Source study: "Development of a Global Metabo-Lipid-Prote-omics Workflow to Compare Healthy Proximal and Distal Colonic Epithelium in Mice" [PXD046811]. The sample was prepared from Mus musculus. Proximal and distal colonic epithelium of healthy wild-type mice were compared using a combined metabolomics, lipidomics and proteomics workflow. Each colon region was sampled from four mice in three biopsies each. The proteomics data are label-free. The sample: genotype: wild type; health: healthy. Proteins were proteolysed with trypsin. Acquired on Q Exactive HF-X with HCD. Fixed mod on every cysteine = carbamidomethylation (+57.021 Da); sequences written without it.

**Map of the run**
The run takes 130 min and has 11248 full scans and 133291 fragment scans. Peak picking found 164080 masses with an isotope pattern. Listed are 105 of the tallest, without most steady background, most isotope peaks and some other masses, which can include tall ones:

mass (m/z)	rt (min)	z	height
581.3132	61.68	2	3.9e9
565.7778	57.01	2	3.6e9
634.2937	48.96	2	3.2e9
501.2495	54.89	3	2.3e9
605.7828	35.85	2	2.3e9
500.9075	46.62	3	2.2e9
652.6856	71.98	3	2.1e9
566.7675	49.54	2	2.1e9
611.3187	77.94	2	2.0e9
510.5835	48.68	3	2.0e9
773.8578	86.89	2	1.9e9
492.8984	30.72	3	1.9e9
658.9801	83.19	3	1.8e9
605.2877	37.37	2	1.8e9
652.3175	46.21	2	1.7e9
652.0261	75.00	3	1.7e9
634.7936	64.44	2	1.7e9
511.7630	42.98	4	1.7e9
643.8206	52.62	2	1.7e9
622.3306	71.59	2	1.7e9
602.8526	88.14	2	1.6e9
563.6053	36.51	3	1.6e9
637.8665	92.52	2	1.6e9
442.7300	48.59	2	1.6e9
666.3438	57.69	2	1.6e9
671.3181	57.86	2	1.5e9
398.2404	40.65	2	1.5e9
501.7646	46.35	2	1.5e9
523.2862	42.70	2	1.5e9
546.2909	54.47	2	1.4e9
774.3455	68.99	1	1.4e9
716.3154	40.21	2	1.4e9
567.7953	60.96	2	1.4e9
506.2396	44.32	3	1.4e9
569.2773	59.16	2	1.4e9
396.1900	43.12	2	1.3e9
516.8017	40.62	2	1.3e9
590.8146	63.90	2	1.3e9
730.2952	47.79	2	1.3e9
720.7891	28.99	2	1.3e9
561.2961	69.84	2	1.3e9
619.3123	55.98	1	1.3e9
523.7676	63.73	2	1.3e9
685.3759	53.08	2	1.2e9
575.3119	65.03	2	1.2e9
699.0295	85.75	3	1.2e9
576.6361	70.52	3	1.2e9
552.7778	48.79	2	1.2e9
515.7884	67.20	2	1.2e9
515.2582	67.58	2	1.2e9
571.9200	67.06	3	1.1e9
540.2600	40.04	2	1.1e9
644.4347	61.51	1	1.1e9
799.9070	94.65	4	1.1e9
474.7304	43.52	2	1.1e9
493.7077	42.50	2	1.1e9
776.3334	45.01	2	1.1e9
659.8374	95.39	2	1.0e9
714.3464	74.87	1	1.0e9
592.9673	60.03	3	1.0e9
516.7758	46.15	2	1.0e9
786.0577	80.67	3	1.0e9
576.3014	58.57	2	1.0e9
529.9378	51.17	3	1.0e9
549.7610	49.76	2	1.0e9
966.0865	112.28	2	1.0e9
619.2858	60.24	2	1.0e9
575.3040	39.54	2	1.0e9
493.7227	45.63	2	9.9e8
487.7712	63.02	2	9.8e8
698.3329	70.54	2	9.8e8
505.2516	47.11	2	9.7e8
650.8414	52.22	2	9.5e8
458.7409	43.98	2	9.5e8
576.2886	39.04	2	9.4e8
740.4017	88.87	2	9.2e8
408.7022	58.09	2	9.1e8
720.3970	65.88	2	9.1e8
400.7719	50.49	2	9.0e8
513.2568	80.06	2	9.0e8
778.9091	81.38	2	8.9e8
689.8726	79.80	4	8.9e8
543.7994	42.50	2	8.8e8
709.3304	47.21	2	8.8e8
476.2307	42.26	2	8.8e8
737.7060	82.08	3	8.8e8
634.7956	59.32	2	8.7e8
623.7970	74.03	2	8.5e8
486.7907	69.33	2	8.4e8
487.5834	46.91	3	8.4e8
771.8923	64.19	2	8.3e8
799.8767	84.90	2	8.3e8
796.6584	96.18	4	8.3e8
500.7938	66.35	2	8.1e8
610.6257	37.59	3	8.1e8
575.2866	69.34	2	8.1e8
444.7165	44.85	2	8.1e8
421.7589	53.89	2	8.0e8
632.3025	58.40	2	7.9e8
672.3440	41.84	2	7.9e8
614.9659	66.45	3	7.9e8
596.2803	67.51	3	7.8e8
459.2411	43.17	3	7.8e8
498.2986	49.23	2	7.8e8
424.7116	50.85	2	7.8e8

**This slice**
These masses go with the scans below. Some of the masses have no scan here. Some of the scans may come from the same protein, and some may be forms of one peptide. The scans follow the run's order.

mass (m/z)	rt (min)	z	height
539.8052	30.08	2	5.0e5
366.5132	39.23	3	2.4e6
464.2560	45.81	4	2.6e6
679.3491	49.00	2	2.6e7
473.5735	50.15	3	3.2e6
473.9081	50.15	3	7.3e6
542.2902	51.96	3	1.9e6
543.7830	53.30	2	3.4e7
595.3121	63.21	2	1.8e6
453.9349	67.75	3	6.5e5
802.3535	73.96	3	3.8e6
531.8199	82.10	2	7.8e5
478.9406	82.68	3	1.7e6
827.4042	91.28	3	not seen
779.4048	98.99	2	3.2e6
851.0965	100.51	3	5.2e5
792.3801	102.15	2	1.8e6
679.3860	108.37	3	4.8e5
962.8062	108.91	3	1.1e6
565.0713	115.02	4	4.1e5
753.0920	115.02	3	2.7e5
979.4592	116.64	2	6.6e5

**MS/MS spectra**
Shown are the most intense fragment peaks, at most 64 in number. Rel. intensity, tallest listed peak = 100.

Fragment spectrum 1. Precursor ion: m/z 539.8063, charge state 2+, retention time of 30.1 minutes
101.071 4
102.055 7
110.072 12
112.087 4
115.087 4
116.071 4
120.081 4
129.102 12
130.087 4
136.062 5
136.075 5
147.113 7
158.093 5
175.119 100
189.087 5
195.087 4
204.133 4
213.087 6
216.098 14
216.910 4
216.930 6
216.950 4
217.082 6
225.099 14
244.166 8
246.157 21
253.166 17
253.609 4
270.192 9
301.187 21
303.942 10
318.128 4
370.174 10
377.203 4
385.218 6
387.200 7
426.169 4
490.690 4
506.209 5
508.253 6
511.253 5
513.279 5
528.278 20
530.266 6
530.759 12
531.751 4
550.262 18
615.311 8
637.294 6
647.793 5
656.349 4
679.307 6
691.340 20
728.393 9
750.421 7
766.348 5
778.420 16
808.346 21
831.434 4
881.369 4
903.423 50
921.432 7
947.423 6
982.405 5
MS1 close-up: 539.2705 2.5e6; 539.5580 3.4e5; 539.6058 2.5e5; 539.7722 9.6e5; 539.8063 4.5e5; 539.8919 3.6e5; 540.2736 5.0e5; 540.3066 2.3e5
Matched peaks: none
First choice: none found

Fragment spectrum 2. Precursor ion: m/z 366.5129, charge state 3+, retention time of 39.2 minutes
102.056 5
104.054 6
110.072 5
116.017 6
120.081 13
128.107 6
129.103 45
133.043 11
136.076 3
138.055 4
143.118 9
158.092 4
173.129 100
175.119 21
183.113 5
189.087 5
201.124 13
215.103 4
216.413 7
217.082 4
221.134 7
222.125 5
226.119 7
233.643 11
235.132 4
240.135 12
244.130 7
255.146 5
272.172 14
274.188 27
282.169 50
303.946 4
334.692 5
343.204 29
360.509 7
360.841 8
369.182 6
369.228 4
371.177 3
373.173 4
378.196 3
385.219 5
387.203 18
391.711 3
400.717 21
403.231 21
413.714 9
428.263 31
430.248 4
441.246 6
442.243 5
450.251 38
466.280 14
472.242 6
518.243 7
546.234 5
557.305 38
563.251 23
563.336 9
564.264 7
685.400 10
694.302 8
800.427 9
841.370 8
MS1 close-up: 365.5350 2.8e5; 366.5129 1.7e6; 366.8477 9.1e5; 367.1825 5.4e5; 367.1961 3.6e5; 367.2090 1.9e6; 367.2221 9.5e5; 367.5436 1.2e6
Matched peaks:
175.119	y1+
274.188	y2+
403.231	y3+
694.302	y5+
841.370	y6+
158.092	y1-NH3+
385.219	y3-H2O+
546.234	y4-NH3+
240.135	b2-NH3+
387.203	b3-NH3+
518.243	b4-NH3+
360.509	p-H2O+++
360.841	p-NH3+++
102.056	imm. E
104.054	imm. M
120.081	imm. F
133.043	imm. C(cam)
First choice: QKFMCEVR
Match confidence: very high, 99%
Other candidates: none found
Source protein: ATP-dependent RNA helicase A (Dhx9, O70133)
Looks chimeric with: SIVDKEGVPR, charge 3, m/z 367.21; its peaks: b2+ 201.124, y2+ 272.172, y4+ 428.263, y5+ 557.305, y6+ 685.400, y7+ 800.427

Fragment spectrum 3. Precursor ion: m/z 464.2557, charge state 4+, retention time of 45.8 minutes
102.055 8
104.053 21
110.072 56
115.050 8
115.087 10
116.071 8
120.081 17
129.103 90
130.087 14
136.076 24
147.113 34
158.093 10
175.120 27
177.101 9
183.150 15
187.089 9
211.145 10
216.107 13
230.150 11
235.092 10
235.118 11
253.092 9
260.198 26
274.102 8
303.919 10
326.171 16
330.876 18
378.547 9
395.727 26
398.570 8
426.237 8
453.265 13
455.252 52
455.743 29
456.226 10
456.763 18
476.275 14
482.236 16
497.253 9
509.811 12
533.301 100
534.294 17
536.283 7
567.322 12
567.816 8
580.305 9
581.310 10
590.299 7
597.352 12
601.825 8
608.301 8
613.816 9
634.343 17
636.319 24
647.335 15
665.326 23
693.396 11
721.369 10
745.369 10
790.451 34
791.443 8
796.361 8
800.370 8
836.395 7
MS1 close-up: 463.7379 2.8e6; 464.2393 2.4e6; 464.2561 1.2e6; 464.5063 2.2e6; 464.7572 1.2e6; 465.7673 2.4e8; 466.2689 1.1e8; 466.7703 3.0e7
Matched peaks:
147.113	y1+
260.198	y2+
476.275	y4+
533.301	y5+
634.343	y6+
721.369	y7+
836.395	y8+
230.150	b2+
482.236	b4+
581.310	b5+
453.265	b8++
509.811	b9++
567.322	b10++
378.547	b10+++
129.103	y1-H2O+
130.087	y1-NH3+
790.451	b7-H2O+
791.443	b7-NH3+
395.727	b7-H2O++
601.825	b11-H2O++
274.102	int. GSE
326.171	int. PLD
102.055	imm. E
110.072	imm. H
First choice: TKHDVKVPLDSTGSELK
Match confidence: very high, 99%
Other candidates: none found
Source protein: Ubiquitin domain-containing protein UBFD1 (Ubfd1, Q78JW9)

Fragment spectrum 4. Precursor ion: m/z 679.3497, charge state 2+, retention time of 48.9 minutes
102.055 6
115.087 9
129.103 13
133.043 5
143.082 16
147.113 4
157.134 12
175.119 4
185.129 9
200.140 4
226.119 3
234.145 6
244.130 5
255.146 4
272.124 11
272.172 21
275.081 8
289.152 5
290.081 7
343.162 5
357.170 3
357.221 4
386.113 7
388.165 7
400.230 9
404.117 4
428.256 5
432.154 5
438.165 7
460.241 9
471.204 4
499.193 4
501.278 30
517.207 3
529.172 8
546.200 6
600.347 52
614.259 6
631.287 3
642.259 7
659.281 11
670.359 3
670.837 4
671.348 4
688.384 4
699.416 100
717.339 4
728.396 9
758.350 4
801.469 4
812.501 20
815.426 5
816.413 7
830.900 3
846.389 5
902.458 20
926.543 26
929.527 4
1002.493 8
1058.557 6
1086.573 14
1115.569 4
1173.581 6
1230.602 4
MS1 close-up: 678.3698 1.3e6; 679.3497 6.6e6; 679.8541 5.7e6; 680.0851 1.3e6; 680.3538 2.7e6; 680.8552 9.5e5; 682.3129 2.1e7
Matched peaks:
175.119	y1+
272.172	y2+
400.230	y3+
501.278	y4+
600.347	y5+
699.416	y6+
812.501	y7+
926.543	y8+
1086.573	y9+
143.082	b2+
272.124	b3+
432.154	b4+
546.200	b5+
659.281	b6+
758.350	b7+
255.146	y2-NH3+
529.172	b5-NH3+
642.259	b6-NH3+
115.087	a2+
244.130	a3+
631.287	a6+
670.837	p-NH3++
226.119	int. QP
275.081	int. CN
290.081	int. EC
388.165	int. CNI
517.207	int. ECNI
102.055	imm. E
133.043	imm. C(cam)
First choice: AAECNIVVTQPR
Match confidence: very high, 99%
Other candidates: none found
Source protein: ATP-dependent RNA helicase A (Dhx9, O70133)
Looks chimeric with: KDIWVQEPESK, charge 2, m/z 679.85; its peaks: y1+ 147.113, y2+ 234.145, y4+ 460.241, y6+ 717.339, y7+ 816.413, y8+ 1002.493, y9+ 1115.569, y10+ 1230.602

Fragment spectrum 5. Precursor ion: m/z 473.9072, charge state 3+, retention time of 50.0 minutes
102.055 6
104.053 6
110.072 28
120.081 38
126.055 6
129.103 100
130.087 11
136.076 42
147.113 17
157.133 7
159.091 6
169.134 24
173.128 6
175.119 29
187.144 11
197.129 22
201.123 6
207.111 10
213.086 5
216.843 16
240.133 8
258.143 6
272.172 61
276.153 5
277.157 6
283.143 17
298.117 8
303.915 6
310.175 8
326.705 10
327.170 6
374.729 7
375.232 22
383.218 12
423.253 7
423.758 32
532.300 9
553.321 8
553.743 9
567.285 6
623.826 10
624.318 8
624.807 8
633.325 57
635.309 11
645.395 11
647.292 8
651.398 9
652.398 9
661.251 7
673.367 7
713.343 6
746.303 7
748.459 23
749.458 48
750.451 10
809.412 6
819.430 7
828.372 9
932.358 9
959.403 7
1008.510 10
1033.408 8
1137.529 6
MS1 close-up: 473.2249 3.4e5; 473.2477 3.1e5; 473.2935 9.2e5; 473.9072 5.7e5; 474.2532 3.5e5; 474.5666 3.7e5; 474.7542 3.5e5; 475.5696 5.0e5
Matched peaks:
175.119	y1+
383.218	y3+
553.321	y5+
277.157	y5++
713.343	y6+
828.372	y7+
959.403	y8+
553.743	y9++
104.053	imm. M
110.072	imm. H
120.081	imm. F
First choice: KAIFMDCGIHAR as its M+1 isotope
Match confidence: high, 90%
Other candidates: none found
Source protein: Mast cell carboxypeptidase A (Cpa3, P15089)

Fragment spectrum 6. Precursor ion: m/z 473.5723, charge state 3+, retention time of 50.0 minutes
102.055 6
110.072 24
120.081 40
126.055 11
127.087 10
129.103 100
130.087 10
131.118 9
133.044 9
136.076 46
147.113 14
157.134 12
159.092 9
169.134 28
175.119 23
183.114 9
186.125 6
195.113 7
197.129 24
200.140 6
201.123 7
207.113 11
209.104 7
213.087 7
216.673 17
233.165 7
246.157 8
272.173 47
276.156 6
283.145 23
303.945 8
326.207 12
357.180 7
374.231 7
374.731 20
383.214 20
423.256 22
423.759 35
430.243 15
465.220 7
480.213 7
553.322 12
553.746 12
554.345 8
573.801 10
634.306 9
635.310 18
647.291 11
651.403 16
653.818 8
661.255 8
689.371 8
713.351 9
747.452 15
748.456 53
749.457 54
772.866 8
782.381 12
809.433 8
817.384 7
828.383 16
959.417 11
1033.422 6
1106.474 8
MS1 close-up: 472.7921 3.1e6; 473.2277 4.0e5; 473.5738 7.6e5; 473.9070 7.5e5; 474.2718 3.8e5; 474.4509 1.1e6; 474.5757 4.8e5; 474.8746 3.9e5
Matched peaks:
175.119	y1+
246.157	y2+
383.214	y3+
553.322	y5+
713.351	y6+
357.180	y6++
828.383	y7+
959.417	y8+
480.213	y8++
1106.474	y9+
553.746	y9++
200.140	b2+
183.114	b2-NH3+
110.072	imm. H
120.081	imm. F
133.044	imm. C(cam)
First choice: KAIFMDCGIHAR
Match confidence: very high, 99%
Other candidates: none found
Source protein: Mast cell carboxypeptidase A (Cpa3, P15089)

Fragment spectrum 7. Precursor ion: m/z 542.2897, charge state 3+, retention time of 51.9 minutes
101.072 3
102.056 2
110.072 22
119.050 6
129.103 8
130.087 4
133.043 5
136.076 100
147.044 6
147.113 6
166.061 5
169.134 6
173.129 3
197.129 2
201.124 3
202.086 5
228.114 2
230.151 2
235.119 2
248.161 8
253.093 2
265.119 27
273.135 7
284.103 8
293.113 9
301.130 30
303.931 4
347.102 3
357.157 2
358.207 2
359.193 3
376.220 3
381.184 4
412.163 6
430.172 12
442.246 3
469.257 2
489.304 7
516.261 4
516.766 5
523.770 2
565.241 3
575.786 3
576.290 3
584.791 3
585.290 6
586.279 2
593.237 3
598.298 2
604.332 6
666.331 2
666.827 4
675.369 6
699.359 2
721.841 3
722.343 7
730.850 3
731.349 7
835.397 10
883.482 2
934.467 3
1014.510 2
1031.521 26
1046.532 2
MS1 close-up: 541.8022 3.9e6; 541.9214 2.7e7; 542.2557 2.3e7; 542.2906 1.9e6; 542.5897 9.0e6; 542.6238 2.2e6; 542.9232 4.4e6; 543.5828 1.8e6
Matched peaks:
147.113	y1+
1046.532	y10+
523.770	y10++
253.093	b2+
129.103	y1-H2O+
130.087	y1-NH3+
516.261	y5-NH3+
102.056	imm. E
110.072	imm. H
First choice: HDVKVPLDSTGSELK
Match confidence: low, 60%
Other candidates: none found
Source protein: Ubiquitin domain-containing protein UBFD1 (Ubfd1, Q78JW9), if the peptide is right

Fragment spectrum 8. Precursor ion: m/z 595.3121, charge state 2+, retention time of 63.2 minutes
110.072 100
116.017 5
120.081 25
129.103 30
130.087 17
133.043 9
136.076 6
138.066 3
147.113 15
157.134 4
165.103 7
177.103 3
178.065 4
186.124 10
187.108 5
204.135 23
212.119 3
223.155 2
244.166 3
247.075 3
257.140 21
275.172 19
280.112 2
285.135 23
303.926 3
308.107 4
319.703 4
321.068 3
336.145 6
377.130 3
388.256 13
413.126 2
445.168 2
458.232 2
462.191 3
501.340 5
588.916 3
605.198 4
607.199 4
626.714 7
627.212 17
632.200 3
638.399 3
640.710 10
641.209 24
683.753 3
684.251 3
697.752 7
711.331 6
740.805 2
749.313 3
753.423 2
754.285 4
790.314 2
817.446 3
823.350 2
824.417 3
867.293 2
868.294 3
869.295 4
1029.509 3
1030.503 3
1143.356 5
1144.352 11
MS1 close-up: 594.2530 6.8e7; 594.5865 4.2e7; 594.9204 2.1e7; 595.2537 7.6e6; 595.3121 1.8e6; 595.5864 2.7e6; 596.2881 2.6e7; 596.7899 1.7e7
Matched peaks:
147.113	y1+
204.135	y2+
129.103	y1-H2O+
130.087	y1-NH3+
186.124	y2-H2O+
187.108	y2-NH3+
413.126	int. DHC
110.072	imm. H
133.043	imm. C(cam)
First choice: LDHCLPLHGK
Match confidence: low, 50%
Other candidates: none found
Source protein: Synaptotagmin-like protein 4 (Sytl4, Q9R0Q1), if the peptide is right
Looks chimeric with: HFCCFDCDHILAGK, charge 3, m/z 593.92; its peaks: y3+ 275.172, b2+ 285.135, y4+ 388.256, b3+ 445.168, y5+ 501.340, b4+ 605.198, y6+ 638.399, y7+ 753.423, b6+ 867.293

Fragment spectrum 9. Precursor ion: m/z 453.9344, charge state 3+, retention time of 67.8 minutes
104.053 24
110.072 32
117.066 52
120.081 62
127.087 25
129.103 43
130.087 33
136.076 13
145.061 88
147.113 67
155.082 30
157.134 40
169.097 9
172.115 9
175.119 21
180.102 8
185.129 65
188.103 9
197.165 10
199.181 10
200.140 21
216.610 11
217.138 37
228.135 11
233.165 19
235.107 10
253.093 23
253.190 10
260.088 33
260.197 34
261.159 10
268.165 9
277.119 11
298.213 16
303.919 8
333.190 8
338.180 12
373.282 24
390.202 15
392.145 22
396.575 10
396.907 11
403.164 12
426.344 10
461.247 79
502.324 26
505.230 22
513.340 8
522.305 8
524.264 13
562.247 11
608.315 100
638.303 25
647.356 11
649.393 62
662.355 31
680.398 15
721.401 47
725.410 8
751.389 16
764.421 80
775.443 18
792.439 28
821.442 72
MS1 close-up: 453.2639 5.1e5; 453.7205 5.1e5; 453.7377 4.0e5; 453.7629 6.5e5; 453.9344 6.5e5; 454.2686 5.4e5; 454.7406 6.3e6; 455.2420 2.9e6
Matched peaks:
147.113	y1+
333.190	y2+
725.410	y6+
396.575	y10+++
522.305	b5+
129.103	y1-H2O+
130.087	y1-NH3+
155.082	b2-H2O+
680.398	p++
110.072	imm. H
396.907	y10+++ isotope
First choice: TAHVLIAAHLWK
Match confidence: high, 90%
Other candidates: none found
Source protein: Telomerase protein component 1 (Tep1, P97499)
Looks chimeric with: SGDFELIK, charge 2, m/z 454.74; its peaks: b2+ 145.061, b3+ 260.088, y2+ 260.197, y3+ 373.282, y4+ 502.324, y5+ 649.393, y6+ 764.421, y7+ 821.442

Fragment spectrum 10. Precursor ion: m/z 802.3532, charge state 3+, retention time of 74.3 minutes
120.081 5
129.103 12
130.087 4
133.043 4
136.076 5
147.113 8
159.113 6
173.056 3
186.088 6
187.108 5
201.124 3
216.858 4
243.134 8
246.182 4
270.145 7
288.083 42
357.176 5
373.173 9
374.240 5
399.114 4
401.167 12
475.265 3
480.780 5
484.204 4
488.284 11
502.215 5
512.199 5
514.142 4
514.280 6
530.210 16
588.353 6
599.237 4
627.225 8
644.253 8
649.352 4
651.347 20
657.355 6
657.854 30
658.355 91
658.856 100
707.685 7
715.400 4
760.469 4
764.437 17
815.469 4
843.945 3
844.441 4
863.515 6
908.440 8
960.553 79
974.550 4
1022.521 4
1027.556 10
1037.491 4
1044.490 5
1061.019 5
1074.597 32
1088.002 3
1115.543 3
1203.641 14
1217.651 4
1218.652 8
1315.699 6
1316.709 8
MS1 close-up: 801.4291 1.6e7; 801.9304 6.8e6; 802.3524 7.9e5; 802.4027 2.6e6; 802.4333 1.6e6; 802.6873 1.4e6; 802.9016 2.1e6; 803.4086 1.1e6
Matched peaks:
475.265	y5+
588.353	y6+
815.469	y9+
1027.556	y11+
514.280	y11++
120.081	imm. F
133.043	imm. C(cam)
First choice: GHEGPVCCCSFSPDGGILATAGR
Match confidence: low, 60%
Other candidates: none found
Source protein: Telomerase protein component 1 (Tep1, P97499), if the peptide is right
Looks chimeric with: DGDLENPVLYNGAVK, charge 2, m/z 802.40; its peaks: y1+ 147.113, b2+ 173.056, y2+ 246.182, b3+ 288.083, y4+ 374.240, b4+ 401.167, y5+ 488.284, b5+ 530.210, b6+ 644.253, y6+ 651.347, y7+ 764.437, y9+ 960.553, y10+ 1074.597, y11+ 1203.641

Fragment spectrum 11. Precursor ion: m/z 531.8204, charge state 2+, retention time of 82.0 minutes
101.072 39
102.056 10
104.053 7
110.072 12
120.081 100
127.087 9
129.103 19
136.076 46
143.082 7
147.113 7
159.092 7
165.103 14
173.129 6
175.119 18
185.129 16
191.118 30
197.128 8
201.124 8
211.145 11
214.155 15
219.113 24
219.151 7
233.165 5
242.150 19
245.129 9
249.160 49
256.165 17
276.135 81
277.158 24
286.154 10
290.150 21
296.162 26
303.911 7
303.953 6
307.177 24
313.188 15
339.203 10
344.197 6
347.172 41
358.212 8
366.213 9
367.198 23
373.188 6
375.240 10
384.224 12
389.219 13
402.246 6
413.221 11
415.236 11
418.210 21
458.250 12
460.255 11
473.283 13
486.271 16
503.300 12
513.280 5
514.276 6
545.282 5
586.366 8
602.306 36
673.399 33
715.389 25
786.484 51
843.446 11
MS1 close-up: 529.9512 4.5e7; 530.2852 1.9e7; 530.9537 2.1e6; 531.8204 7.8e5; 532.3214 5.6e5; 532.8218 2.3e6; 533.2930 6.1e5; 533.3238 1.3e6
Matched peaks:
175.119	y1+
402.246	y3+
473.283	y4+
586.366	y5+
673.399	y6+
786.484	y7+
277.158	b2+
286.154	y2-NH3+
249.160	a2+
101.072	imm. Q
136.076	imm. Y
First choice: YLLSLAVQR
Match confidence: very high, 99%
Other candidates: none found
Source protein: Telomerase protein component 1 (Tep1, P97499)

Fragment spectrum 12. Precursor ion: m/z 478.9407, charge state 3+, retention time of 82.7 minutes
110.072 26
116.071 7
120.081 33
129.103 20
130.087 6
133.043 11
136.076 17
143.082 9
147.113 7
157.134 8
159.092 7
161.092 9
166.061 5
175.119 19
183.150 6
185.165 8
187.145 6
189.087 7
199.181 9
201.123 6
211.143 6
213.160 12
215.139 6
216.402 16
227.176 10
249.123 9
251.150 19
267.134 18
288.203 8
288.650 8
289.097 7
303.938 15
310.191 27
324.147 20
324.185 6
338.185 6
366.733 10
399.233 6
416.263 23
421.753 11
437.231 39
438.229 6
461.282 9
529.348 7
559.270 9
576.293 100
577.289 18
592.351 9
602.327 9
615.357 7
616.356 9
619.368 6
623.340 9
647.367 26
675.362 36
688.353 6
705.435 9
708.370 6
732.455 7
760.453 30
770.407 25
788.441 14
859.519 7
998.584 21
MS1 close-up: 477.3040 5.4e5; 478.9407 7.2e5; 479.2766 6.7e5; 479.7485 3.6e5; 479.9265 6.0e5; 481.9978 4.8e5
Matched peaks:
175.119	y1+
288.203	y2+
416.263	y3+
576.293	y4+
288.650	y4++
675.362	y5+
338.185	y5++
788.441	y6+
998.584	y8+
437.231	b3+
647.367	b5+
324.185	b5++
760.453	b6+
859.519	b7+
399.233	y3-NH3+
559.270	y4-NH3+
619.368	a5+
732.455	a6+
183.150	int. PL-CO
185.165	int. LV-CO
199.181	int. LL-CO
211.143	int. PL
213.160	int. LV
227.176	int. LL
289.097	int. CQ
324.147	int. WH
110.072	imm. H
133.043	imm. C(cam)
159.092	imm. W
First choice: LWHPLLVCQIR
Match confidence: very high, 99%
Other candidates: none found
Source protein: Telomerase protein component 1 (Tep1, P97499)

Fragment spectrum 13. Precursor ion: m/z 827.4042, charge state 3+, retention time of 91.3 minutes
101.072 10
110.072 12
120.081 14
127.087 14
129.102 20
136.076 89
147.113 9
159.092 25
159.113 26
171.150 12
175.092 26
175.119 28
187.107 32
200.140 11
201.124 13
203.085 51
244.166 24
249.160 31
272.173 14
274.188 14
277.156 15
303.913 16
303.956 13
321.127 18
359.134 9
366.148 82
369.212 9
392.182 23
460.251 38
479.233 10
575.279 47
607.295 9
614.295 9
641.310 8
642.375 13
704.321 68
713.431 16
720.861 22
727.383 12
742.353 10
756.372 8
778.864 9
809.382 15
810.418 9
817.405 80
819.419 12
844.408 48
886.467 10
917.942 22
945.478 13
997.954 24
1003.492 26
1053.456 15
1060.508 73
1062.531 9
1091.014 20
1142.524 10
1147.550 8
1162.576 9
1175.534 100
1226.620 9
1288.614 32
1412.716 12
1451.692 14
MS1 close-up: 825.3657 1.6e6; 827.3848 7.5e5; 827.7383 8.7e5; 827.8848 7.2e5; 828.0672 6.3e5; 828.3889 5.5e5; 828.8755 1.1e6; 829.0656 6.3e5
Matched peaks:
147.113	y1+
945.478	y8+
1060.508	y9+
844.408	y15++
917.942	y16++
997.954	y17++
1091.014	y19++
1147.550	y20++
187.107	b2+
129.102	y1-H2O+
369.212	b4-H2O+
159.113	a2+
101.072	imm. Q
120.081	imm. F
First choice: SVLSVCFPGCVLTN[+0.9840]GEAEQQRK
Match confidence: high, 90%
Other candidates: none found
Source protein: Guanine nucleotide-binding protein subunit alpha-13 (Gna13, P27601)

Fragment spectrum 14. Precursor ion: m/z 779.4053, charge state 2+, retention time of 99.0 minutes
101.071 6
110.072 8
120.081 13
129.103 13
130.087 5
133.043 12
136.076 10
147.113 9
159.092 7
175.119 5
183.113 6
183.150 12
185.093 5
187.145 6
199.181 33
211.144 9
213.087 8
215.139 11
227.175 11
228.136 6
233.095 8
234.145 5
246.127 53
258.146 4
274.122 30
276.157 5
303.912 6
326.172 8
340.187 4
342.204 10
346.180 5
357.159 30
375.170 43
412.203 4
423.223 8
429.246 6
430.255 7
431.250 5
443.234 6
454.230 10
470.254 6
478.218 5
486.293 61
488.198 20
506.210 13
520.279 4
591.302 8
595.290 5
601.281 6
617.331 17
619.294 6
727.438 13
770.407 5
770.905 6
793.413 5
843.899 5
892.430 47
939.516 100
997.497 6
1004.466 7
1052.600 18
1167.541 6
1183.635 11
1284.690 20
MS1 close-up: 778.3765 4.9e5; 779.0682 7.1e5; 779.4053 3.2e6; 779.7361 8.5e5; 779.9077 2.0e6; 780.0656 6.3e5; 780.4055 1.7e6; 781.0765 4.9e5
Matched peaks:
147.113	y1+
276.157	y2+
486.293	y4+
727.438	y6+
939.516	y8+
1052.600	y9+
1183.635	y10+
1284.690	y11+
274.122	b2+
375.170	b3+
506.210	b4+
619.294	b5+
129.103	y1-H2O+
130.087	y1-NH3+
258.146	y2-H2O+
357.159	b3-H2O+
488.198	b4-H2O+
601.281	b5-H2O+
133.043	a1+
246.127	a2+
478.218	a4+
591.302	a5+
770.407	p-H2O++
183.150	int. LP-CO
185.093	int. PD-CO
187.145	int. LT-CO
211.144	int. LP
213.087	int. PD
215.139	int. LT
233.095	int. TM
326.172	int. LPD
340.187	int. PLE
346.180	int. LTM
443.234	int. TMLP
454.230	int. PDLQ
101.071	imm. Q
770.905	p-H2O++ isotope
First choice: CLTMLPDLQPLEK
Match confidence: very high, 99%
Other candidates: none found
Source protein: Telomerase protein component 1 (Tep1, P97499)

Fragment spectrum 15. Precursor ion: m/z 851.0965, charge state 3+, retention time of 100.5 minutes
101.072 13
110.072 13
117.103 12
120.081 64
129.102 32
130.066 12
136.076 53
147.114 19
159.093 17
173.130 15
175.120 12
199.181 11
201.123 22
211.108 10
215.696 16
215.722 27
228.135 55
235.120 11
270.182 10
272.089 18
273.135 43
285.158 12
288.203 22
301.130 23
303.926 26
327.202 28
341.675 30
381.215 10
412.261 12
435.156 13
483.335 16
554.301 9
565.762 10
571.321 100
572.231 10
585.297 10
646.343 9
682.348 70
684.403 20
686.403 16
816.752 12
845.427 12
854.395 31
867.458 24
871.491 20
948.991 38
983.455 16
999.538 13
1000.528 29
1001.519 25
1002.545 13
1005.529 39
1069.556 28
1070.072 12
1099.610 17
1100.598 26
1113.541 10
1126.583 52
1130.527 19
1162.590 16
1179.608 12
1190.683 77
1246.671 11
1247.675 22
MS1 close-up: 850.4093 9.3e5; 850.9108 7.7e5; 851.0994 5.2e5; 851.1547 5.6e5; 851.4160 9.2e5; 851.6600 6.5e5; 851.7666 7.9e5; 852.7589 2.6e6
Matched peaks:
175.120	y1+
288.203	y2+
585.297	y4+
682.348	y5+
341.675	y5++
854.395	y7+
983.455	y8+
1130.527	y9+
565.762	y9++
1162.590	y19++
228.135	b2+
327.202	b3+
211.108	b2-NH3+
845.427	p-NH3+++
101.072	imm. Q
110.072	imm. H
120.081	imm. F
136.076	imm. Y
First choice: VQVVSIKDYFLEFEGDPHCLR
Match confidence: high, 90%
Other candidates: none found
Source protein: Guanine nucleotide-binding protein subunit alpha-13 (Gna13, P27601)

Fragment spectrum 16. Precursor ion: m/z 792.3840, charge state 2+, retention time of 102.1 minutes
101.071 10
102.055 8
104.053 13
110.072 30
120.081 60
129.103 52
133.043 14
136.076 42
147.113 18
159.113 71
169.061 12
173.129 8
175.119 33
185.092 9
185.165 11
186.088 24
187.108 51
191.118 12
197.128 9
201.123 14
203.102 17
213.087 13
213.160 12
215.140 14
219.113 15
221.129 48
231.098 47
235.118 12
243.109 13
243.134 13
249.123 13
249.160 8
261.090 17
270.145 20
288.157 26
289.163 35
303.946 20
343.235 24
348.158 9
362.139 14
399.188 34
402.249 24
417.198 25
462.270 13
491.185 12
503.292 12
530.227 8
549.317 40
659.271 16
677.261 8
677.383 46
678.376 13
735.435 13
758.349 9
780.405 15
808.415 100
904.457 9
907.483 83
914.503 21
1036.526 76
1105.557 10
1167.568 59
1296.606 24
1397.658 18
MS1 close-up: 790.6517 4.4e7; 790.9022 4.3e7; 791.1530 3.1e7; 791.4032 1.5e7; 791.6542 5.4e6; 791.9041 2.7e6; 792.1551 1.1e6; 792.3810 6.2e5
Matched peaks:
175.119	y1+
289.163	y2+
402.249	y3+
549.317	y4+
808.415	y6+
907.483	y7+
1036.526	y8+
1167.568	y9+
1296.606	y10+
1397.658	y11+
187.108	b2+
288.157	b3+
417.198	b4+
270.145	b3-H2O+
399.188	b4-H2O+
530.227	b5-H2O+
659.271	b6-H2O+
159.113	a2+
173.129	int. VT-CO
201.123	int. VT
203.102	int. TE-CO
213.087	int. TE-H2O
231.098	int. TE
261.090	int. EM
362.139	int. TEM
491.185	int. TEME
101.071	imm. Q
102.055	imm. E
104.053	imm. M
120.081	imm. F
First choice: SVTEMEVMQFLNR
Match confidence: very high, 99%
Other candidates: none found
Source protein: Telomerase protein component 1 (Tep1, P97499)

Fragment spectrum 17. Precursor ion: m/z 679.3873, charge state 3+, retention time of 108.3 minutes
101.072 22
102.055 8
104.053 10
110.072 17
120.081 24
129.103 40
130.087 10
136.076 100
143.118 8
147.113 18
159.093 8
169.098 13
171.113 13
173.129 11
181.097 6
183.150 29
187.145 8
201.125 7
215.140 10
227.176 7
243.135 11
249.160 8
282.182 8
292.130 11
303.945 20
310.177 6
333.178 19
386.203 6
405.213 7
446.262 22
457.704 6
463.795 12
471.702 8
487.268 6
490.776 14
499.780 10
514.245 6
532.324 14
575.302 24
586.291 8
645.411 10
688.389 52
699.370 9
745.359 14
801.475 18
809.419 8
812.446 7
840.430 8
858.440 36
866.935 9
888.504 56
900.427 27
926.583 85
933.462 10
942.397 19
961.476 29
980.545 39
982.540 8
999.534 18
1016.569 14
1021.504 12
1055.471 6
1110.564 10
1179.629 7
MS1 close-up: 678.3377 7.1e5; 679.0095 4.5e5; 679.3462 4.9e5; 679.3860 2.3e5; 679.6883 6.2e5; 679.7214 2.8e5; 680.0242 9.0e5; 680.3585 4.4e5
Matched peaks:
532.324	y4+
645.411	y5+
926.583	y8+
463.795	y8++
386.203	b3+
900.427	b8+
1110.564	b10+
101.072	imm. Q
102.055	imm. E
120.081	imm. F
First choice: KQEPSLGCPIPAILFLPR
Match confidence: high, 90%
Other candidates: none found
Source protein: C-C motif chemokine 21b (Ccl21b, P86792)

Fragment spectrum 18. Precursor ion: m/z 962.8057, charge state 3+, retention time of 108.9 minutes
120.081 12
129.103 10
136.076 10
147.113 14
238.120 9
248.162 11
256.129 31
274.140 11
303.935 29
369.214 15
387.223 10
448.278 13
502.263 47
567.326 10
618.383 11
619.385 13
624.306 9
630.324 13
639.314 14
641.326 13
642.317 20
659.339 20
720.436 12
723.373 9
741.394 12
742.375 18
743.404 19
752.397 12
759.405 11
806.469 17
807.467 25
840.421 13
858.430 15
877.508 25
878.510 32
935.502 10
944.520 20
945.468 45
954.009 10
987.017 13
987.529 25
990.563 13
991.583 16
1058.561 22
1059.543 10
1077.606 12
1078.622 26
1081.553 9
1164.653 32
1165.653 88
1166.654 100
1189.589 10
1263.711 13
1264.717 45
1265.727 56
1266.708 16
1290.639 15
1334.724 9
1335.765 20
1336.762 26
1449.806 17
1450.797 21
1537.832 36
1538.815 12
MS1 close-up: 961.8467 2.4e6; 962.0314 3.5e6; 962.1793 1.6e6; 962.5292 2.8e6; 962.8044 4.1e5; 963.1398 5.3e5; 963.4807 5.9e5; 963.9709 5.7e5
Matched peaks:
502.263	y4+
630.324	y5+
743.404	y6+
858.430	y7+
945.468	y8+
1058.561	y9+
1189.589	y10+
1290.639	y11+
639.314	b6+
752.397	b7+
1081.553	b10+
840.421	y7-H2O+
First choice: SVHSDILSLENQCLTMLSDLQPTER
Match confidence: high, 90%
Other candidates: none found
Source protein: Telomerase protein component 1 (Tep1, P97499)
Looks chimeric with: ATTLSNAVSSLASTGLSLTK, charge 2, m/z 961.53; its peaks: y1+ 147.113, y2+ 248.162, b3+ 274.140, b4+ 387.223, y4+ 448.278, y6+ 618.383, b7+ 659.339, y8+ 806.469, y12+ 1164.653, y13+ 1263.711

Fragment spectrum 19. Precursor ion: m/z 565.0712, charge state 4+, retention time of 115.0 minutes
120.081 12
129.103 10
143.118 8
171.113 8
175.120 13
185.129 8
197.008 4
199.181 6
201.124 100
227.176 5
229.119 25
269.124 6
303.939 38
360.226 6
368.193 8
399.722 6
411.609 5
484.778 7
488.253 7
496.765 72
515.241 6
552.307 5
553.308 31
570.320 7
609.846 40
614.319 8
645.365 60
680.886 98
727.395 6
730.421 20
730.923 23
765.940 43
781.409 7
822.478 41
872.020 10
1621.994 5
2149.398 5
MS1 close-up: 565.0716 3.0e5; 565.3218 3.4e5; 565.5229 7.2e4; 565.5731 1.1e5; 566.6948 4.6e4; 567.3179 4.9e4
Matched peaks:
175.120	y1+
496.765	y8++
553.308	y9++
609.846	y10++
645.365	y11++
680.886	y12++
730.421	y13++
765.940	y14++
822.478	y15++
872.020	y16++
229.119	b2+
515.241	b5+
614.319	b6+
727.395	b7+
488.253	y8-NH3++
781.409	b8-NH3+
201.124	a2+
143.118	int. AV-CO
171.113	int. AV
185.129	int. IA
199.181	int. LL-CO
227.176	int. LL
730.923	y13++ isotope
First choice: DIANTVLAVAALLPACRPHVR
Match confidence: very high, 99%
Other candidates: none found
Source protein: Telomerase protein component 1 (Tep1, P97499)

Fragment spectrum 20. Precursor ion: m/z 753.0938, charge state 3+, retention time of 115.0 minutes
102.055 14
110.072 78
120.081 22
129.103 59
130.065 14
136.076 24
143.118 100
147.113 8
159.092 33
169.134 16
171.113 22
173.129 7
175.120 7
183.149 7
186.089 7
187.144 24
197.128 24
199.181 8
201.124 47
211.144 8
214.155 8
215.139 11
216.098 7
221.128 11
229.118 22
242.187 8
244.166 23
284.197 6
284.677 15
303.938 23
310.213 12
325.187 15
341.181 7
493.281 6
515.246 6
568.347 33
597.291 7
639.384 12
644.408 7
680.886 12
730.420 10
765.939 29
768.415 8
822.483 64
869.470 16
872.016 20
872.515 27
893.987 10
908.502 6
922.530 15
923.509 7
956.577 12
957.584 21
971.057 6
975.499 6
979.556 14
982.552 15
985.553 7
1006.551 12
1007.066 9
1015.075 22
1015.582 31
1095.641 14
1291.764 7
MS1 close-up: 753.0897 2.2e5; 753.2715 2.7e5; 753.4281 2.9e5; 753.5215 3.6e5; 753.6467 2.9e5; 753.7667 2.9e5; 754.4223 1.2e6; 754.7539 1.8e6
The same neutral mass as scan 19, at another charge and at about the same time. Shared peaks include scan 19's b2+, b5+, y1+, y12++, y13++, y14++, y15++ and y16++.
Matched peaks:
175.120	y1+
680.886	y12++
730.420	y13++
765.939	y14++
822.483	y15++
872.016	y16++
922.530	y17++
979.556	y18++
1015.075	y19++
229.118	b2+
515.246	b5+
975.499	y8-NH3+
971.057	y18-NH3++
597.291	b6-NH3+
201.124	a2+
284.197	int. VLA
110.072	imm. H
872.515	y16++ isotope
1015.582	y19++ isotope
First choice: DIANTVLAVAALLPACRPHVR
Match confidence: high, 90%
Other candidates: none found
Source protein: Telomerase protein component 1 (Tep1, P97499)

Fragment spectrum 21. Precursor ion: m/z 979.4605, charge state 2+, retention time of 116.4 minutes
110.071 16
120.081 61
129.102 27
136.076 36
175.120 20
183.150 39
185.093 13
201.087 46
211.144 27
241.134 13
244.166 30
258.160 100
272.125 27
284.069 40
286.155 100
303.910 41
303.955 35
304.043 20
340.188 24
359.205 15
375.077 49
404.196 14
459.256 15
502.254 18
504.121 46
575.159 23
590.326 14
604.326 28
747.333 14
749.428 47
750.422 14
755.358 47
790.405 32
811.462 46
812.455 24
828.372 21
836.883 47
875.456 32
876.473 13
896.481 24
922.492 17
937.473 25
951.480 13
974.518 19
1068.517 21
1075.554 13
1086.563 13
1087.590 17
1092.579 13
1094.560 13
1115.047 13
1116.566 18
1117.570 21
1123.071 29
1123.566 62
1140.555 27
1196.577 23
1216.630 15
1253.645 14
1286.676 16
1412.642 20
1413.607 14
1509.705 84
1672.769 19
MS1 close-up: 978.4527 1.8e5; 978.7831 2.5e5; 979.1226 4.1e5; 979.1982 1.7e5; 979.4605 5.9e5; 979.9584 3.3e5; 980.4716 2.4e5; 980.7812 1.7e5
Matched peaks:
175.120	y1+
604.326	y5+
790.405	y6+
937.473	y7+
1068.517	y8+
1196.577	y9+
1412.642	y11+
1509.705	y12+
755.358	y12++
1672.769	y13+
836.883	y13++
286.155	b2+
828.372	y13-NH3++
258.160	a2+
120.081	imm. F
136.076	imm. Y
First choice: WVYPSEQMFWNAMLR
Match confidence: very high, 99%
Other candidates: none found
Source protein: Holocytochrome c-type synthase (Hccs, P53702)

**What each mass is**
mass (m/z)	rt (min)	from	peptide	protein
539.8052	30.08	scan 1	no label	-
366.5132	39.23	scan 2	QKFMCEVR	Dhx9
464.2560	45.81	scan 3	TKHDVKVPLDSTGSELK	Ubfd1
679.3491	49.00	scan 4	AAECNIVVTQPR	Dhx9
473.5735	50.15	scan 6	KAIFMDCGIHAR	Cpa3
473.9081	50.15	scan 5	KAIFMDCGIHAR as its M+1 isotope	Cpa3
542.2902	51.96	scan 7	HDVKVPLDSTGSELK (uncertain)	Ubfd1, if the peptide is right
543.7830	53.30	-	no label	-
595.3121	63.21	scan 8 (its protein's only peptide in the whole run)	LDHCLPLHGK (only a guess)	Sytl4, if the peptide is right (rests on one peptide)
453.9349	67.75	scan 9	TAHVLIAAHLWK	Tep1
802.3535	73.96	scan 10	GHEGPVCCCSFSPDGGILATAGR (uncertain)	Tep1, if the peptide is right
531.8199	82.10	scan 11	YLLSLAVQR	Tep1
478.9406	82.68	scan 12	LWHPLLVCQIR	Tep1
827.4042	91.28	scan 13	SVLSVCFPGCVLTN[+0.9840]GEAEQQRK	Gna13
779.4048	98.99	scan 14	CLTMLPDLQPLEK	Tep1
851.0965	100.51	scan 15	VQVVSIKDYFLEFEGDPHCLR	Gna13
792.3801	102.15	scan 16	SVTEMEVMQFLNR	Tep1
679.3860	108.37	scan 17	KQEPSLGCPIPAILFLPR	Ccl21b
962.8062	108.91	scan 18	SVHSDILSLENQCLTMLSDLQPTER	Tep1
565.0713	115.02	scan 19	DIANTVLAVAALLPACRPHVR	Tep1
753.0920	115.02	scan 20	DIANTVLAVAALLPACRPHVR	Tep1
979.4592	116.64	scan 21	WVYPSEQMFWNAMLR	Hccs

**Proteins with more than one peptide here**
- Scans 2 and 4: 2 peptides of ATP-dependent RNA helicase A (Dhx9, O70133). These scans cover residues 32-39 and 437-448 of its 1380 residues.
- Scans 9, 11, 12, 14, 16, 18, 19 and 20: 7 peptides of Telomerase protein component 1 (Tep1, P97499). These scans cover residues 21-33, 39-63, 307-327, 777-785, 1012-1024, 1522-1533 and 2230-2240 of its 2629 residues. Scan 10 may belong here too.
- Scans 13 and 15: 2 peptides of Guanine nucleotide-binding protein subunit alpha-13 (Gna13, P27601). These scans cover residues 9-30 and 300-320 of its 377 residues.